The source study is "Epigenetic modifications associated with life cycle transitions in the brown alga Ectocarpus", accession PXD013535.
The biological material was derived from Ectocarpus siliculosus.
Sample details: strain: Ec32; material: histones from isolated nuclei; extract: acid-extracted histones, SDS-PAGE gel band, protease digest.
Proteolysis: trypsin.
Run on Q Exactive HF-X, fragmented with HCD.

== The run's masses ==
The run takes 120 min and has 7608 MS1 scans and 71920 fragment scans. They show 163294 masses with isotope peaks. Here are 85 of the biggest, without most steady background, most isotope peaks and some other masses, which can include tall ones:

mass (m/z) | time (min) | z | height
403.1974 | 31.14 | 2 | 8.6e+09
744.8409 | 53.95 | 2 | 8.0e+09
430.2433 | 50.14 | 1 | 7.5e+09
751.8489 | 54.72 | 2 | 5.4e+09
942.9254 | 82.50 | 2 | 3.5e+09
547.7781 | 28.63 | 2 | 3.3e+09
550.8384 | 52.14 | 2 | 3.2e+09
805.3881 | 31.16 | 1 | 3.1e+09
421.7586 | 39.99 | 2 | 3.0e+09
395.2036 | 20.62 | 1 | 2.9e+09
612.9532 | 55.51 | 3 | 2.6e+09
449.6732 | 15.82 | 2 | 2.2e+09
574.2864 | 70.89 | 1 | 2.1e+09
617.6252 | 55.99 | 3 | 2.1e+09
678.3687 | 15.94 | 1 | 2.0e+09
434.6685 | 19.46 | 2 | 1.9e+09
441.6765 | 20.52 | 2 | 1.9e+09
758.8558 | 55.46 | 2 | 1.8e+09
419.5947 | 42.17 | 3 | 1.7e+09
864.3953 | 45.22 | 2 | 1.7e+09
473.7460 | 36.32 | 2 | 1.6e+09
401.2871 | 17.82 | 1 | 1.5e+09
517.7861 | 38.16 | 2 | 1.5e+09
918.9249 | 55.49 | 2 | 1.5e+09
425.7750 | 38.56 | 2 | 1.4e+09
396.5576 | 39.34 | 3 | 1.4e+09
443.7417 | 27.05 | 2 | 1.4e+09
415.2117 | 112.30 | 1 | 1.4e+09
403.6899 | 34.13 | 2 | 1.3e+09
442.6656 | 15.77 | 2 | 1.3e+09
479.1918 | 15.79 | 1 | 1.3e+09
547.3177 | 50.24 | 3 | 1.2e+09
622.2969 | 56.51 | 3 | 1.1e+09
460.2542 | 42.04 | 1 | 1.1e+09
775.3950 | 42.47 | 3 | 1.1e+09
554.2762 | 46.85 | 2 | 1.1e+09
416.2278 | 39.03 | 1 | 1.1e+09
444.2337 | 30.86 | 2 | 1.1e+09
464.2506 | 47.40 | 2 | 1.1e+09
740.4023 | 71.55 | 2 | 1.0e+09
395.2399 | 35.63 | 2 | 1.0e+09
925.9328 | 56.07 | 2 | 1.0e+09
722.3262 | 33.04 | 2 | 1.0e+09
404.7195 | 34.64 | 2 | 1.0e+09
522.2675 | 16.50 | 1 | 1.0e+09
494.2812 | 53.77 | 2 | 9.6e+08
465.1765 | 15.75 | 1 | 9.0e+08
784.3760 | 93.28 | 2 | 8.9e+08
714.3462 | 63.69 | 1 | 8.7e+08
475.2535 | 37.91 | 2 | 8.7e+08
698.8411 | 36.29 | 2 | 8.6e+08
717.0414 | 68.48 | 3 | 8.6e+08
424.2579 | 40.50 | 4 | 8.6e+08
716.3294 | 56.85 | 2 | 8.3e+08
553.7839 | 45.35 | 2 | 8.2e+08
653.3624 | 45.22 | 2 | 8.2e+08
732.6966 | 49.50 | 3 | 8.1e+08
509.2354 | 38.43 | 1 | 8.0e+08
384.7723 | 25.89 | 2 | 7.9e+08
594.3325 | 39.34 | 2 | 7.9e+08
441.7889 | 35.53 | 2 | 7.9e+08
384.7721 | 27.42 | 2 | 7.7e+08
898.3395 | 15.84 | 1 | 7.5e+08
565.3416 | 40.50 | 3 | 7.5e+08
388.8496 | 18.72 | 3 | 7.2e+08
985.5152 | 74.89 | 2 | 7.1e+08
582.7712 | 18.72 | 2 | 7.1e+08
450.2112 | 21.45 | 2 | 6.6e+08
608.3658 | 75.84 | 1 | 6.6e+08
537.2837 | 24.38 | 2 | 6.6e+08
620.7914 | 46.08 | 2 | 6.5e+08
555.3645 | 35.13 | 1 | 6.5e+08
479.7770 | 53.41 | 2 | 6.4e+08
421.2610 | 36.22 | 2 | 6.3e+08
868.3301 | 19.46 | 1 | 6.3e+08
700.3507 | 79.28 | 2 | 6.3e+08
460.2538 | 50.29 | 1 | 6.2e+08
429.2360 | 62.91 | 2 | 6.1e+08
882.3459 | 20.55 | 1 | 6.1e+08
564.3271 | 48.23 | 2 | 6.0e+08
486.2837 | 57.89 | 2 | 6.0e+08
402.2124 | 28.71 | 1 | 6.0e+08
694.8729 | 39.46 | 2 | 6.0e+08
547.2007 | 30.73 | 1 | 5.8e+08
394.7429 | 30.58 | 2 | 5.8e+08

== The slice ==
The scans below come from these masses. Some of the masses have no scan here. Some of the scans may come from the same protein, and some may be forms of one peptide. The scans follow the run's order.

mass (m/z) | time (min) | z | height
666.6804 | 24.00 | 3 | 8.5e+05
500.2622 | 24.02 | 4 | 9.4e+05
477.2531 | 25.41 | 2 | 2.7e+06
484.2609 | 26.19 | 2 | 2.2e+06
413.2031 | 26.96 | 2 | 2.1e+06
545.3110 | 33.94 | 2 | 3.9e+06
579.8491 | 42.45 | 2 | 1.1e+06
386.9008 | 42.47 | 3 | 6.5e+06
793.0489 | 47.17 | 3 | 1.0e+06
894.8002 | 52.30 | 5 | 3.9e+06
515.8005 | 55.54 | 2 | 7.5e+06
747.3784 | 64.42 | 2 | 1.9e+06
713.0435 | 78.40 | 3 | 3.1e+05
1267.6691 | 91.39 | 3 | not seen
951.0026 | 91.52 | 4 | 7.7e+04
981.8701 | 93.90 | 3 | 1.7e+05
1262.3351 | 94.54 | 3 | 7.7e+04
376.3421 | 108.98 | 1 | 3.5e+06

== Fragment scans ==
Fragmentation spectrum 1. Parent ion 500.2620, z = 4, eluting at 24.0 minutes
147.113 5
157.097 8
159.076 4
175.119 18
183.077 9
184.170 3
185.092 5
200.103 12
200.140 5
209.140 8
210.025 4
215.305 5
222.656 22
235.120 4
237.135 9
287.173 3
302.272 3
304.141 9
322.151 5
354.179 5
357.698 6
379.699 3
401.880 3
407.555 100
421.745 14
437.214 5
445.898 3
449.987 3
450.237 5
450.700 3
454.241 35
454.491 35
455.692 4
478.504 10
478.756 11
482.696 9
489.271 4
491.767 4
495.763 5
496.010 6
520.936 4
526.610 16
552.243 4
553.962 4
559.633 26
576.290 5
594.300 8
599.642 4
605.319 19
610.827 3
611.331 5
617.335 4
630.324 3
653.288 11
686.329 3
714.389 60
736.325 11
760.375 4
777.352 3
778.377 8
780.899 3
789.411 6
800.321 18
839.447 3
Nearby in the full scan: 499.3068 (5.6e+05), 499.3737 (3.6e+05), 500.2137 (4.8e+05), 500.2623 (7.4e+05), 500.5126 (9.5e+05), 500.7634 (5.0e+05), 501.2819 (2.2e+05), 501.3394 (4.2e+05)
Likeliest peptide: SPHVNKDSREQFEIRR (99%)
Source protein: Small ribosomal subunit protein uS10c (rps10, D1J724)
Ions assigned:
157.097  a2
175.119  y1
185.092  b2
209.140  int HV-CO
222.656  y3(2+)
235.120  int PH
237.135  int HV
304.141  b3-H2O
322.151  b3
407.555  y9(3+)
445.898  y10(3+)
454.241  y14(4+)
454.491  y14(4+) isotope
478.504  y15(4+)
478.756  y15(4+) isotope
495.763  precursor-H2O(4+)
496.010  precursor-NH3(4+)
526.610  y12(3+)
559.633  y13(3+)
605.319  y14(3+)
610.827  y9(2+)
611.331  y9(2+) isotope
760.375  b7-H2O
778.377  b7
780.899  y12-NH3(2+)
789.411  y12(2+)

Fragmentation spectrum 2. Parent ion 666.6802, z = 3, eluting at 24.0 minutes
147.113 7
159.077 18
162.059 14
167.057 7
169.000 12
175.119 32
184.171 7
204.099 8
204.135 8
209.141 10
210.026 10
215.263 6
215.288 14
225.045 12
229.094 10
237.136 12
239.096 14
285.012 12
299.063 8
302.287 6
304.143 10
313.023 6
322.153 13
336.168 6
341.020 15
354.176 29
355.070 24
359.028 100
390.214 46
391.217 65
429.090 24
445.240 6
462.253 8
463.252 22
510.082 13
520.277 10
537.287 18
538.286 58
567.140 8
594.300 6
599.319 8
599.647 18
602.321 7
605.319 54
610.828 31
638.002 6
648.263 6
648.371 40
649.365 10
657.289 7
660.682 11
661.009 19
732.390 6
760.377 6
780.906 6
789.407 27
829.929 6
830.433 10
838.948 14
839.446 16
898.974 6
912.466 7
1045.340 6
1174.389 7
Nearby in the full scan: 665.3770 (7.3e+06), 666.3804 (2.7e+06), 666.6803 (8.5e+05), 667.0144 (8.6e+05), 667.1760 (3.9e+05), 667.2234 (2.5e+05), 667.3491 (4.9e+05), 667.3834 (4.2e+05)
Same neutral mass as scan 1, at another charge and at about the same time. Shared peaks include that scan's b3, y1, y9(2+), y12(2+) and y14(3+).
Likeliest peptide: SPHVNKDSREQFEIRR (90%)
Source protein: Small ribosomal subunit protein uS10c (rps10, D1J724)
Ions assigned:
175.119  y1
304.143  b3-H2O
322.153  b3
602.321  y9-NH3(2+)
605.319  y14(3+)
610.828  y9(2+)
660.682  precursor-H2O(3+)
661.009  precursor-NH3(3+)
732.390  y11(2+)
760.377  b7-H2O
780.906  y12-NH3(2+)
789.407  y12(2+)
829.929  y13-H2O(2+)
830.433  y13-NH3(2+)
838.948  y13(2+)
839.446  y13(2+) isotope
898.974  y14-NH3(2+)
912.466  b15(2+)

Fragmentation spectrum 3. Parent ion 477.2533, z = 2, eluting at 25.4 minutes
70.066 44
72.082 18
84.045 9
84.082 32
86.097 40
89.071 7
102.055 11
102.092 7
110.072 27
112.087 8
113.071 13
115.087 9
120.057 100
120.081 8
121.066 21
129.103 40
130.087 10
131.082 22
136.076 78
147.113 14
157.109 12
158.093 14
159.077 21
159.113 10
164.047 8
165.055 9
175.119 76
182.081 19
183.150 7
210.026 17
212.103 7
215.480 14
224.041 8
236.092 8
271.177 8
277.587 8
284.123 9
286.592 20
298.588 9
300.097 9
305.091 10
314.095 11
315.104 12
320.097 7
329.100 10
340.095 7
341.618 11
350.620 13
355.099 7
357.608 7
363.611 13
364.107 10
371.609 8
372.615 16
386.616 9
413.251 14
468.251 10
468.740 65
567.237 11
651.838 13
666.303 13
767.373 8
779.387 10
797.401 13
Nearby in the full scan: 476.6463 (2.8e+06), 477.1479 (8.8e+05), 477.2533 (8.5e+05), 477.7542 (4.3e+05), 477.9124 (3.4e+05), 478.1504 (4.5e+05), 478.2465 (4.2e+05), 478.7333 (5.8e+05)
Likeliest peptide: RSYC(cam)VLR (90%)
Source protein: Small ribosomal subunit protein uS10c (rps10, D1J724)
Ions assigned:
72.082  V immonium
86.097  L/I immonium
112.087  R-NH3 immonium
136.076  Y immonium
157.109  y1-H2O
158.093  y1-NH3
175.119  y1
271.177  y2-NH3
284.123  b4(2+)
468.251  precursor-H2O(2+)
468.740  precursor-NH3(2+)
567.237  b4
666.303  b5
779.387  b6
797.401  y6

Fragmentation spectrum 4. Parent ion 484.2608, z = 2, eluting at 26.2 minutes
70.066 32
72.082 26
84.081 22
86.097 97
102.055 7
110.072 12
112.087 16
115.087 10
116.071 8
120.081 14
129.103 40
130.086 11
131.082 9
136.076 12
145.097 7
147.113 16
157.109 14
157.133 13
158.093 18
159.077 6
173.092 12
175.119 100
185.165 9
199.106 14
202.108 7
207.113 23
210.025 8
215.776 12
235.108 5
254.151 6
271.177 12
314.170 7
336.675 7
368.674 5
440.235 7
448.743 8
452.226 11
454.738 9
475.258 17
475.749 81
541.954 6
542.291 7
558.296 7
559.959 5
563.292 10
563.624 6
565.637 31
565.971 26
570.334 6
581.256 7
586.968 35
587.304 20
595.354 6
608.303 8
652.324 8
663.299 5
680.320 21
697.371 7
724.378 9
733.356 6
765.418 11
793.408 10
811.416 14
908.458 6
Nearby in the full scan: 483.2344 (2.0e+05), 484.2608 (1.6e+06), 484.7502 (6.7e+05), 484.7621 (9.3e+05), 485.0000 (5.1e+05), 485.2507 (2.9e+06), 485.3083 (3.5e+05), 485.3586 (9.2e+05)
Relative to scan 3, this peptide measures about 14.01 Da heavier. Recurring here: scan 3's y1. Moved by the same mass: that scan's b4 to 581.256, b5 to 680.320, b6 to 793.408, y6 to 811.416.
Likeliest peptide: RSYC(pam)VLR (75%)
Source protein: Small ribosomal subunit protein uS10c (rps10, D1J724), if the peptide is right
Ions assigned:
72.082  V immonium
86.097  L/I immonium
112.087  R-NH3 immonium
136.076  Y immonium
157.109  y1-H2O
158.093  y1-NH3
175.119  y1
271.177  y2-NH3
475.258  precursor-H2O(2+)
475.749  precursor-NH3(2+)
581.256  b4
652.324  a5
663.299  b5-NH3
680.320  b5
724.378  y5
793.408  b6
811.416  y6

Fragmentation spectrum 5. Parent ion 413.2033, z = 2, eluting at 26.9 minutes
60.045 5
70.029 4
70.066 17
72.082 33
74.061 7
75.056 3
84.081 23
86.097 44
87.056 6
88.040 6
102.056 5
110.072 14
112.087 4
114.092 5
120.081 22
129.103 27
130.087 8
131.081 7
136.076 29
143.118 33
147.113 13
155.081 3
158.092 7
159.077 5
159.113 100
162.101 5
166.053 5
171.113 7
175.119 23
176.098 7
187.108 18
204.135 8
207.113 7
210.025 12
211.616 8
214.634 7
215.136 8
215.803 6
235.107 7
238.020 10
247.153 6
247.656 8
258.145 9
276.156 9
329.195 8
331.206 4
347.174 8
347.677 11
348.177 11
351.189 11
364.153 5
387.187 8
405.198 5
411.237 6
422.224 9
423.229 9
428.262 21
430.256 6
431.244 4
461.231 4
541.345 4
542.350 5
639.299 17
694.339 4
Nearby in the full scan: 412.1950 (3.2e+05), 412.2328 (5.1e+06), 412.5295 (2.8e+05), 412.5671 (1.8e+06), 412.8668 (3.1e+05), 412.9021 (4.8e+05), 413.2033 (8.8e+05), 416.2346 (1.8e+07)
Likeliest peptide: SVSFEEK (40%)
Source protein: Peptidase S1 and S6, chymotrypsin/Hap (Esi_0158_0056, D8LG95), if the peptide is right
Ions assigned:
60.045  a1
72.082  V immonium
84.081  K-NH3 immonium
102.056  E immonium
120.081  F immonium
129.103  y1-H2O
130.087  y1-NH3
147.113  y1
159.113  a2
187.108  b2
258.145  y2-H2O
276.156  y2
364.153  int SFE
387.187  y3-H2O
405.198  y3
639.299  y5

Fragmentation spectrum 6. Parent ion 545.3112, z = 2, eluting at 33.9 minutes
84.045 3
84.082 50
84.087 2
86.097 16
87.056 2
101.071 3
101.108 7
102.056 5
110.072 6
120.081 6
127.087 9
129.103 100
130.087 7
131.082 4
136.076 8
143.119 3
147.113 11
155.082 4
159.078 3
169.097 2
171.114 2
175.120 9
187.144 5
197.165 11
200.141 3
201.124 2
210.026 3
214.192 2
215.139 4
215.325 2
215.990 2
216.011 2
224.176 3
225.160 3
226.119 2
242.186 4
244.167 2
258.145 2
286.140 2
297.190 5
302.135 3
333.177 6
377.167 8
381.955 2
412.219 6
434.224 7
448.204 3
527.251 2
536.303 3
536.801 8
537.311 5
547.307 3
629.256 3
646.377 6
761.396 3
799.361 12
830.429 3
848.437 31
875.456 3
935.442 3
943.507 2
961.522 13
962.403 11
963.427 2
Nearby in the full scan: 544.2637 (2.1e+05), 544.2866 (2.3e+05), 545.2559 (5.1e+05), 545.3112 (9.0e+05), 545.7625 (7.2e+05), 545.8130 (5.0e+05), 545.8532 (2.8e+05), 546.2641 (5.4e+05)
Likeliest peptide: KISDVLTGEK (99%)
Source protein: Small ribosomal subunit protein uS10c (rps10, D1J724)
Ions assigned:
84.045  E-H2O immonium
84.082  K-NH3 immonium
86.097  L/I immonium
101.108  a1
102.056  E immonium
129.103  y1-H2O
130.087  y1-NH3
147.113  y1
214.192  a2
224.176  b2-H2O
225.160  b2-NH3
242.186  b2
258.145  y2-H2O
302.135  int SDV
333.177  y3
434.224  y4
536.303  precursor-H2O(2+)
536.801  precursor-NH3(2+)
547.307  y5
646.377  y6
761.396  y7
830.429  y8-H2O
848.437  y8
943.507  b9
961.522  y9

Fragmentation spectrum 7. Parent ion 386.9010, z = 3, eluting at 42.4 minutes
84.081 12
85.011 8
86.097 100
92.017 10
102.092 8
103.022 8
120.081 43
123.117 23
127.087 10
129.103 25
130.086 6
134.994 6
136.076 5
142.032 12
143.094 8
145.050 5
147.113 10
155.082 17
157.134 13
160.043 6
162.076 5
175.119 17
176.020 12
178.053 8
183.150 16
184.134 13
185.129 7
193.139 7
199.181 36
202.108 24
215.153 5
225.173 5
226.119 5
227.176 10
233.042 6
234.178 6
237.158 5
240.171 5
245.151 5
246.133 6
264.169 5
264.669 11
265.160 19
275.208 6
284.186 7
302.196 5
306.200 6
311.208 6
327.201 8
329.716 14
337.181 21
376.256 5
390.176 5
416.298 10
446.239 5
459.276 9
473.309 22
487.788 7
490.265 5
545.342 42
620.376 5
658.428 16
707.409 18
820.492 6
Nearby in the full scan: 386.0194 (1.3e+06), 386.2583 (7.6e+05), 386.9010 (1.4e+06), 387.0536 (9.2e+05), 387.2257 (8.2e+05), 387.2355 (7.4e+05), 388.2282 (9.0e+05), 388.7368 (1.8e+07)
Likeliest peptide: IAGPISFPTKK (99%)
Source protein: Small ribosomal subunit protein uS10c (rps10, D1J724)
Ions assigned:
84.081  K-NH3 immonium
86.097  L/I immonium
120.081  F immonium
129.103  y1-H2O
130.086  y1-NH3
147.113  y1
157.134  a2
185.129  b2
226.119  int AGP
237.158  y4(2+)
275.208  y2
327.201  int PTK
376.256  y3
459.276  y8(2+)
473.309  y4
487.788  y9(2+)
620.376  y5
707.409  y6
820.492  y7

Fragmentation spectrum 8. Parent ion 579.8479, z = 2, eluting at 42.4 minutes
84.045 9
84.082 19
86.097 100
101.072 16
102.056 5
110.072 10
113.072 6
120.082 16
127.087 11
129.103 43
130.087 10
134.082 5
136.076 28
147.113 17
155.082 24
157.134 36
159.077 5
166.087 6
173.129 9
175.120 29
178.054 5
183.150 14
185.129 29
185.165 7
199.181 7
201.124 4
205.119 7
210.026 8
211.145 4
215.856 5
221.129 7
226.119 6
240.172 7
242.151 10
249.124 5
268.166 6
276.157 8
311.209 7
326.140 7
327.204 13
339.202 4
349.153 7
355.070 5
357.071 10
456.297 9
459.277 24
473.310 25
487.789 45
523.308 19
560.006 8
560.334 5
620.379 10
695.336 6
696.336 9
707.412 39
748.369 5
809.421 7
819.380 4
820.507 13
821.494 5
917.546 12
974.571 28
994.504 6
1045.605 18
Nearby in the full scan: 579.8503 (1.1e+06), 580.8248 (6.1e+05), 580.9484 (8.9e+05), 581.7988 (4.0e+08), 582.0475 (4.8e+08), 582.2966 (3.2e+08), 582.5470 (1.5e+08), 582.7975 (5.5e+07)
The same neutral mass as scan 7, in a different charge state and at about the same time. The peaks in common include scan 7's b2, y1, y4, y5, y6, y8(2+) and y9(2+).
Likeliest peptide: IAGPISFPTKK (99%)
Source protein: Small ribosomal subunit protein uS10c (rps10, D1J724)
Ions assigned:
84.082  K-NH3 immonium
86.097  L/I immonium
120.082  F immonium
127.087  int GP-CO
129.103  y1-H2O
130.087  y1-NH3
147.113  y1
155.082  int GP
157.134  a2
173.129  int IS-CO
183.150  int PI-CO
185.129  b2
201.124  int IS
211.145  int PI
226.119  int AGP
242.151  b3
268.166  int GPI
311.209  a4
327.204  int PTK
339.202  b4
459.277  y8(2+)
473.310  y4
487.789  y9(2+)
523.308  y10(2+)
620.379  y5
707.412  y6
917.546  y8
974.571  y9
1045.605  y10

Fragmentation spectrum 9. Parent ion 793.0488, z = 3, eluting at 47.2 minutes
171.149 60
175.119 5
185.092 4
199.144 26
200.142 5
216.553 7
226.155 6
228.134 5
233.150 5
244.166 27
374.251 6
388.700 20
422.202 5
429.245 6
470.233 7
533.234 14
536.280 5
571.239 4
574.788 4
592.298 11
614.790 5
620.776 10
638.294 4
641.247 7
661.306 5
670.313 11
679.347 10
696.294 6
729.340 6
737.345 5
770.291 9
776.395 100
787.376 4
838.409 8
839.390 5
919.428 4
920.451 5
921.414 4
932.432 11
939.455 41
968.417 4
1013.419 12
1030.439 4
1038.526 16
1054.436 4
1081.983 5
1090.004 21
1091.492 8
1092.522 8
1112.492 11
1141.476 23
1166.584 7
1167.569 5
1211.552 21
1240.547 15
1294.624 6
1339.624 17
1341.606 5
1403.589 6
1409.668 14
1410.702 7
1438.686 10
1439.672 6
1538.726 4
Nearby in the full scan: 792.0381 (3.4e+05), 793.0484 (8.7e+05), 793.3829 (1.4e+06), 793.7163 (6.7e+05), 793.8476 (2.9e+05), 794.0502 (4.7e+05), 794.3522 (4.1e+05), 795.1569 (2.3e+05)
Likeliest peptide: VVSDSDVHESGVQVYPSYGQPK (99%)
Source protein: Peptidase S1 and S6, chymotrypsin/Hap (Esi_0158_0056, D8LG95)
Ions assigned:
171.149  a2
185.092  int PS
199.144  b2
226.155  y2-H2O
228.134  int VQ
244.166  y2
388.700  y7(2+)
429.245  y4
470.233  y8(2+)
533.234  int PSYGQ
574.788  y10-H2O(2+)
661.306  b13-H2O(2+)
670.313  b13(2+)
679.347  y6
776.395  y7
787.376  precursor-NH3(3+)
838.409  y15(2+)
839.390  b8
939.455  y8
968.417  b9
1038.526  y9
1090.004  y20(2+)
1112.492  b11
1166.584  y10
1211.552  b12
1339.624  b13
1438.686  b14
1538.726  y14

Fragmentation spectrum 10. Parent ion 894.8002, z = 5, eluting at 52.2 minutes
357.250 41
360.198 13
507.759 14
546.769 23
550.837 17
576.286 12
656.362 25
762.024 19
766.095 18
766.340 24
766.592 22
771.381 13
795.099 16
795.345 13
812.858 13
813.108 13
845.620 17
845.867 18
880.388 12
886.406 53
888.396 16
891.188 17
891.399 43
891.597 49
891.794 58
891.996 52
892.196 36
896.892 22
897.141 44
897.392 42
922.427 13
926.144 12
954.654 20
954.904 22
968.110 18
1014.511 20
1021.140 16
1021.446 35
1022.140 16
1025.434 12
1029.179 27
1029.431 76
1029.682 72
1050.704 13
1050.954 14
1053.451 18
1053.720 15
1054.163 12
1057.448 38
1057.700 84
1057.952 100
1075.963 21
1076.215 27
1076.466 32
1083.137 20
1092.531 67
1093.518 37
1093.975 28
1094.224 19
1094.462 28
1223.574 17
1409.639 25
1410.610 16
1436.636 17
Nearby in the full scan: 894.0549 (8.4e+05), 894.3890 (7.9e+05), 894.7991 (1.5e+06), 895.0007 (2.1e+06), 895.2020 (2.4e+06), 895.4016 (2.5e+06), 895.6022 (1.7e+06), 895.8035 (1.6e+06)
Likeliest peptide: not identified

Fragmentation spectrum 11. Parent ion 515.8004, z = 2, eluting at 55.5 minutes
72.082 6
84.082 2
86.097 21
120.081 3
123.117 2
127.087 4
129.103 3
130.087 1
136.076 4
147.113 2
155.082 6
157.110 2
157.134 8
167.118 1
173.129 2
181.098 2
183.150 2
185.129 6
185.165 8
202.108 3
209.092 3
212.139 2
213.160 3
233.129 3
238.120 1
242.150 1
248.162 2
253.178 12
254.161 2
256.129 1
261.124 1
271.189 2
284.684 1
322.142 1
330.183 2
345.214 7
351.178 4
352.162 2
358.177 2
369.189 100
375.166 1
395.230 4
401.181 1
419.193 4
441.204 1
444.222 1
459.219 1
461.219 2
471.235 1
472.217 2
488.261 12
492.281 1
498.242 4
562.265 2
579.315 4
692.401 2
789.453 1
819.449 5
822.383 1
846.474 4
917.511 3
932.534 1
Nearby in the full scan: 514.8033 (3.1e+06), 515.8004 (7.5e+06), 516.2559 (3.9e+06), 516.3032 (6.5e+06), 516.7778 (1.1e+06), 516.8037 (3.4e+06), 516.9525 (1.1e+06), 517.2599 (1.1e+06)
Compared with scan 7, this peptide measures about 128.09 Da lighter. The peaks in common include that scan's b2 and y1. Moved by the same mass: that scan's y3 to 248.162 (y2 here), y4 to 345.214 (y3 here), y5 to 492.281 (y4 here), y6 to 579.315 (y5 here), y7 to 692.401 (y6 here).
Likeliest peptide: IAGPISFPTK (99%)
Source protein: Small ribosomal subunit protein uS10c (rps10, D1J724)
Ions assigned:
84.082  K-NH3 immonium
86.097  L/I immonium
120.081  F immonium
129.103  y1-H2O
130.087  y1-NH3
147.113  y1
157.134  a2
167.118  b2-H2O
185.129  b2
242.150  b3
248.162  y2
345.214  y3
395.230  y7(2+)
492.281  y4
579.315  y5
692.401  y6
789.453  y7
846.474  y8
917.511  y9

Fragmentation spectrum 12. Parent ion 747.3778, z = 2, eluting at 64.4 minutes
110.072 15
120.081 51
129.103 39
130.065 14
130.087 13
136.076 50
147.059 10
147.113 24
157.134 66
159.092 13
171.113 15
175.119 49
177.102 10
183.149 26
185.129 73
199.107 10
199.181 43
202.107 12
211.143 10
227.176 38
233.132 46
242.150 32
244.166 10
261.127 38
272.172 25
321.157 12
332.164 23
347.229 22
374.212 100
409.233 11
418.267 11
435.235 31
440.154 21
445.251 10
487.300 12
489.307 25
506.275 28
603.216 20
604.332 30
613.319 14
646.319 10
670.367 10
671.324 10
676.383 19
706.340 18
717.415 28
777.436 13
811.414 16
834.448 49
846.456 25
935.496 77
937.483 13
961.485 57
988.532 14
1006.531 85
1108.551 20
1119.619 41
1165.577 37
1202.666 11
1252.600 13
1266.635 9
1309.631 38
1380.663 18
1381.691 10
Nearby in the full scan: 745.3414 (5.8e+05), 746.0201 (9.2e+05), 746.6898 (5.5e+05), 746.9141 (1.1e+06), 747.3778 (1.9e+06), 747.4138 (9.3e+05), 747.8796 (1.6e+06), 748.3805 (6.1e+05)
Likeliest peptide: IAGSGFDELDAASLK (99%)
Source protein: Peptidase S1 and S6, chymotrypsin/Hap (Esi_0158_0056, D8LG95)
Ions assigned:
120.081  F immonium
129.103  y1-H2O
130.087  y1-NH3
147.113  y1
157.134  a2
185.129  b2
242.150  b3
347.229  y3
418.267  y4
489.307  y5
604.332  y6
646.319  y13-H2O(2+)
717.415  y7
846.456  y8
961.485  y9
1108.551  y10
1165.577  y11
1252.600  y12
1309.631  y13
1380.663  y14

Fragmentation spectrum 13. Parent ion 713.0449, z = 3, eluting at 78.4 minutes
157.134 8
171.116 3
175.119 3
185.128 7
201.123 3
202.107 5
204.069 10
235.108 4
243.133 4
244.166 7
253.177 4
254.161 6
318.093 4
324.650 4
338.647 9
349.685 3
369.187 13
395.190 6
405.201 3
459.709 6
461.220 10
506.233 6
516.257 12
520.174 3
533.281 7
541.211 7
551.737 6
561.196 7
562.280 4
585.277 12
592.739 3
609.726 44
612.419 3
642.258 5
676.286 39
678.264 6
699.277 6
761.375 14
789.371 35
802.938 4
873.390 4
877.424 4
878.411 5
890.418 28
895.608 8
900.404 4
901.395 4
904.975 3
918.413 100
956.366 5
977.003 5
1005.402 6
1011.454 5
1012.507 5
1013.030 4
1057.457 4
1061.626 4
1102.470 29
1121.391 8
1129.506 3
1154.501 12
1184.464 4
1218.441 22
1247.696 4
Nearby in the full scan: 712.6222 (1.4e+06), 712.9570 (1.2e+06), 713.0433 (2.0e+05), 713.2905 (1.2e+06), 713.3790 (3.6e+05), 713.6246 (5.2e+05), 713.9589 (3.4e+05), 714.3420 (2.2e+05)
Compared with scan 12, this peptide measures about 643.37 Da heavier. Recurring here: that scan's b2. Shifted by that mass: that scan's y4 to 1061.626 (y10 here), y6 to 1247.696 (y12 here).
Likeliest peptide: IAGSGFDELDAASLKLSFAPK (90%)
Source protein: Peptidase S1 and S6, chymotrypsin/Hap (Esi_0158_0056, D8LG95)
Ions assigned:
157.134  a2
185.128  b2
244.166  y2
533.281  b6
802.938  y15(2+)
890.418  b9
904.975  y17(2+)
977.003  y19(2+)
1012.507  y20(2+)
1061.626  y10
1129.506  b12-H2O
1247.696  y12

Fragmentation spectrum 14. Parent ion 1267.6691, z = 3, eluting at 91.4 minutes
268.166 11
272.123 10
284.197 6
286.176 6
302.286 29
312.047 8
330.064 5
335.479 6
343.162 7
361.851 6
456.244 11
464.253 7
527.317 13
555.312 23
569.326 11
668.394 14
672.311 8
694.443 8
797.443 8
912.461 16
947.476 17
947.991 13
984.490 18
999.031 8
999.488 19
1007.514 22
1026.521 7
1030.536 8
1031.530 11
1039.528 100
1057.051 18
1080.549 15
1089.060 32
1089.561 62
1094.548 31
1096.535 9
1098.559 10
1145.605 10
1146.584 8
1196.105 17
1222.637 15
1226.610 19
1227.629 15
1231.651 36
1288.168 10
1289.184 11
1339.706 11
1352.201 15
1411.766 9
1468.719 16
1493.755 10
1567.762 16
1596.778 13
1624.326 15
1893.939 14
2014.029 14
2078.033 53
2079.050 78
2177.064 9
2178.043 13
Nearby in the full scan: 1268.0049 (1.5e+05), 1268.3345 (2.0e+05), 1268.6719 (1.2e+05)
Likeliest peptide: VGDLGLLEDSVQIATIVPSPTVEASSKPIYM(ox)QTTPK (90%)
Source protein: Peptidase S1 and S6, chymotrypsin/Hap (Esi_0158_0056, D8LG95)
Ions assigned:
272.123  b3
284.197  int LGL
286.176  int IAT
527.317  a6
555.312  b6
668.394  b7
797.443  b8
912.461  b9
947.476  y17(2+)
999.488  b10
1007.514  y19-CH4SO(2+)
1030.536  y19-H2O(2+)
1039.528  y19(2+)
1057.051  y20-CH4SO(2+)
1080.549  b11-H2O
1089.060  y20(2+)
1089.561  y20(2+) isotope
1094.548  y9
1098.559  b11
1145.605  y21(2+)
1196.105  y22(2+)
1222.637  y10
1226.610  b12
1231.651  y23(2+)
1288.168  y24(2+)
1339.706  b13
1352.201  y25(2+)
1493.755  b15-H2O
1596.778  y14
1893.939  y17
2014.029  y19-CH4SO
2078.033  y19
2079.050  y19 isotope
2177.064  y20

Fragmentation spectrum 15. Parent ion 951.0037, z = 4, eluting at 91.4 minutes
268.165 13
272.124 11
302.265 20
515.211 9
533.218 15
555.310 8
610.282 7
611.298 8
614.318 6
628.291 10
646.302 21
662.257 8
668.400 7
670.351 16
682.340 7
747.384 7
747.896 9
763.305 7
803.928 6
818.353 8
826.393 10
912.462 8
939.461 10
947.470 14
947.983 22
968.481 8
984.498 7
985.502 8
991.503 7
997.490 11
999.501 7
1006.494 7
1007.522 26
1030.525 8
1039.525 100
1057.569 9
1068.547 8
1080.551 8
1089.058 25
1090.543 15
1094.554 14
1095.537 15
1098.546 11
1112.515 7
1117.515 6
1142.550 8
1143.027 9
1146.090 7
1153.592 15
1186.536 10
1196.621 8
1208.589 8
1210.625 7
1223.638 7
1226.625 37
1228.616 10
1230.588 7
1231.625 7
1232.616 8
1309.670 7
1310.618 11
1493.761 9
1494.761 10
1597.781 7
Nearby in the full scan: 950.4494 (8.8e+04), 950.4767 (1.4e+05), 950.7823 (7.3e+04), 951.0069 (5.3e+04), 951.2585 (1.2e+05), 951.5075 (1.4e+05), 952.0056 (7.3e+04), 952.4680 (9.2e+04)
The same neutral mass as scan 14, in a different charge state and at about the same time. Shared peaks include scan 14's b10, b11, b12, y9, y17(2+), y19(2+), y20(2+) and y23(2+).
Likeliest peptide: VGDLGLLEDSVQIATIVPSPTVEASSKPIYM(ox)QTTPK (90%)
Source protein: Peptidase S1 and S6, chymotrypsin/Hap (Esi_0158_0056, D8LG95)
Ions assigned:
272.124  b3
555.310  b6
611.298  int PSPTVE
668.400  b7
912.462  b9
947.470  y17(2+)
997.490  y8
999.501  b10
1007.522  y19-CH4SO(2+)
1030.525  y19-H2O(2+)
1039.525  y19(2+)
1080.551  b11-H2O
1089.058  y20(2+)
1094.554  y9
1098.546  b11
1226.625  b12
1231.625  y23(2+)
1309.670  y11
1493.761  b15-H2O
1494.761  b15-NH3

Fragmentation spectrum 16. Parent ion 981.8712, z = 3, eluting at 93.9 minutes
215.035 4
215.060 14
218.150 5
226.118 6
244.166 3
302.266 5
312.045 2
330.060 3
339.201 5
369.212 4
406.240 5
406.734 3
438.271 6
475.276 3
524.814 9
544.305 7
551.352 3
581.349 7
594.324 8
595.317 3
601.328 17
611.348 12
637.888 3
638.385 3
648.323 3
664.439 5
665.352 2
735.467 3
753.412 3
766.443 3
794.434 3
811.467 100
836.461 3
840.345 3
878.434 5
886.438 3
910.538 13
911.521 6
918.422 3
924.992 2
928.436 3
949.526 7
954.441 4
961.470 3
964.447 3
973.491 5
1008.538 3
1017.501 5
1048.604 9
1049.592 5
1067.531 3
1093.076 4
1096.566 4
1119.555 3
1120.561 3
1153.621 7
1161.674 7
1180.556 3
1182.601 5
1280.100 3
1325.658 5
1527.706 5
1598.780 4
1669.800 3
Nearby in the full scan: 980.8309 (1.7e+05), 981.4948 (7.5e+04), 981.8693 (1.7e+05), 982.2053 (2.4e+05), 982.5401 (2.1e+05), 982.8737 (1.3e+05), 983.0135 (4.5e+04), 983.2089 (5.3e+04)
Likeliest peptide: KNPSALPGALVLLAADSGDGWVPLGPTQAK (90%)
Source protein: Peptidase S1 and S6, chymotrypsin/Hap (Esi_0158_0056, D8LG95)
Ions assigned:
218.150  y2
226.118  b2-NH3
339.201  int ALPG
369.212  int PSAL
406.240  y8(2+)
438.271  int PGALV
475.276  b10(2+)
524.814  b11(2+)
544.305  y5
551.352  int PGALVL
581.349  b12(2+)
594.324  b6-NH3
601.328  y6
611.348  b6
637.888  b13(2+)
638.385  b13(2+) isotope
766.443  b16(2+)
794.434  y8-NH3
811.467  y8
836.461  b9
910.538  y9
1008.538  b21-H2O(2+)
1048.604  b11
1153.621  y11
1598.780  y16
1669.800  y17

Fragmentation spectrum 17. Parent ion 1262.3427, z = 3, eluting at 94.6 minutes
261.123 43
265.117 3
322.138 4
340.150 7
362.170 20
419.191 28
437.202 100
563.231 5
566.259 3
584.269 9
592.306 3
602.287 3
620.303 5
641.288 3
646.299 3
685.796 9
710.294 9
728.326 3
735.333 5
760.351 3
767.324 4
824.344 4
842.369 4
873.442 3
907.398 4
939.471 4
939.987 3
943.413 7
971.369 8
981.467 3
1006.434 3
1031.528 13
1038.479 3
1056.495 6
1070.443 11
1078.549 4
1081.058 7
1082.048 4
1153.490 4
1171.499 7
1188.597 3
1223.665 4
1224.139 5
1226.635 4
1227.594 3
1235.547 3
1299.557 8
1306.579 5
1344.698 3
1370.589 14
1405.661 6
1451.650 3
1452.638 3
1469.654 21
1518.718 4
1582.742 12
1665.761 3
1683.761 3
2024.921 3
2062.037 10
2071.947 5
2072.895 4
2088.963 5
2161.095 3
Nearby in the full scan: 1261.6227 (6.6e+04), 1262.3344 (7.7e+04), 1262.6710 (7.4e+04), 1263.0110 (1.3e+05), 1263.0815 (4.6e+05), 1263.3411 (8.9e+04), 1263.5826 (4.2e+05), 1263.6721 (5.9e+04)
Compared with scan 14, the neutral mass is about 15.98 Da lighter. The peaks in common include scan 14's b12. Shifted by that mass, divided by the ion's charge: that scan's y9 to 1078.549, y17(2+) to 939.471, y19 to 2062.037, y19(2+) to 1031.528, y20 to 2161.095.
Likeliest peptide: VGDLGLLEDSVQIATIVPSPTVEASSKPIYMQTTPK (60%)
Source protein: Peptidase S1 and S6, chymotrypsin/Hap (Esi_0158_0056, D8LG95), if the peptide is right
Ions assigned:
939.471  y17(2+)
981.467  b10-H2O
1031.528  y19(2+)
1078.549  y9
1081.058  y20(2+)
1223.665  y23(2+)
1226.635  b12
2062.037  y19
2161.095  y20
Likely co-fragmented peptide: LAM(ox)C(cam)AFGGM(ox)VTQAVLTNSGFPYTG, charge 2, m/z 1263.08; its peaks: y3 340.150, y4 437.202, b5 563.231, y5 584.269, y6 641.288, b6 710.294, y8 842.369, y9 943.413, b9 971.369, y10 1056.495, b10 1070.443, b13 1370.589, b14 1469.654, b15 1582.742

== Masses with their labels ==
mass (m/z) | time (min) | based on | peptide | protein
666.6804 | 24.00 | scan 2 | SPHVNKDSREQFEIRR | rps10
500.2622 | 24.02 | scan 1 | SPHVNKDSREQFEIRR | rps10
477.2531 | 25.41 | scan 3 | RSYC(cam)VLR | rps10
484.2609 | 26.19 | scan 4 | RSYC(pam)VLR (uncertain) | rps10, if the peptide is right
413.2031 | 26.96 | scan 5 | SVSFEEK (only a guess) | Peptidase S1 and S6, chymotrypsin/Hap (D8LG95), if the peptide is right
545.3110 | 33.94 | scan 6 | KISDVLTGEK | rps10
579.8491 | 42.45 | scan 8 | IAGPISFPTKK | rps10
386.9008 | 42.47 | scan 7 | IAGPISFPTKK | rps10
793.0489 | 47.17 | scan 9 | VVSDSDVHESGVQVYPSYGQPK | Peptidase S1 and S6, chymotrypsin/Hap (D8LG95)
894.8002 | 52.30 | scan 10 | no label | -
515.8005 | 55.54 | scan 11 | IAGPISFPTK | rps10
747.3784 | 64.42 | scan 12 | IAGSGFDELDAASLK | Peptidase S1 and S6, chymotrypsin/Hap (D8LG95)
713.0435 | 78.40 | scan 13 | IAGSGFDELDAASLKLSFAPK | Peptidase S1 and S6, chymotrypsin/Hap (D8LG95)
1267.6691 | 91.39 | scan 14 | VGDLGLLEDSVQIATIVPSPTVEASSKPIYM(ox)QTTPK | Peptidase S1 and S6, chymotrypsin/Hap (D8LG95)
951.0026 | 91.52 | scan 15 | VGDLGLLEDSVQIATIVPSPTVEASSKPIYM(ox)QTTPK | Peptidase S1 and S6, chymotrypsin/Hap (D8LG95)
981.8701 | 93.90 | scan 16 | KNPSALPGALVLLAADSGDGWVPLGPTQAK | Peptidase S1 and S6, chymotrypsin/Hap (D8LG95)
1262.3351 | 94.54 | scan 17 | VGDLGLLEDSVQIATIVPSPTVEASSKPIYMQTTPK (uncertain) | Peptidase S1 and S6, chymotrypsin/Hap (D8LG95), if the peptide is right
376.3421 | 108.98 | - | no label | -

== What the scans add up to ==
- Scans 1, 2, 3, 6, 7, 8 and 11: 5 peptides of Small ribosomal subunit protein uS10c (rps10, D1J724). These scans cover residues 24-33 and 38-71 of its 106 residues. Scan 4 may belong here too.
- Scans 9, 12, 13, 14, 15 and 16: 5 peptides of Peptidase S1 and S6, chymotrypsin/Hap (Esi_0158_0056, D8LG95). These scans cover residues 27-47, 93-128, 286-315 and 423-444 of its 919 residues. Scans 5 and 17 may belong here too.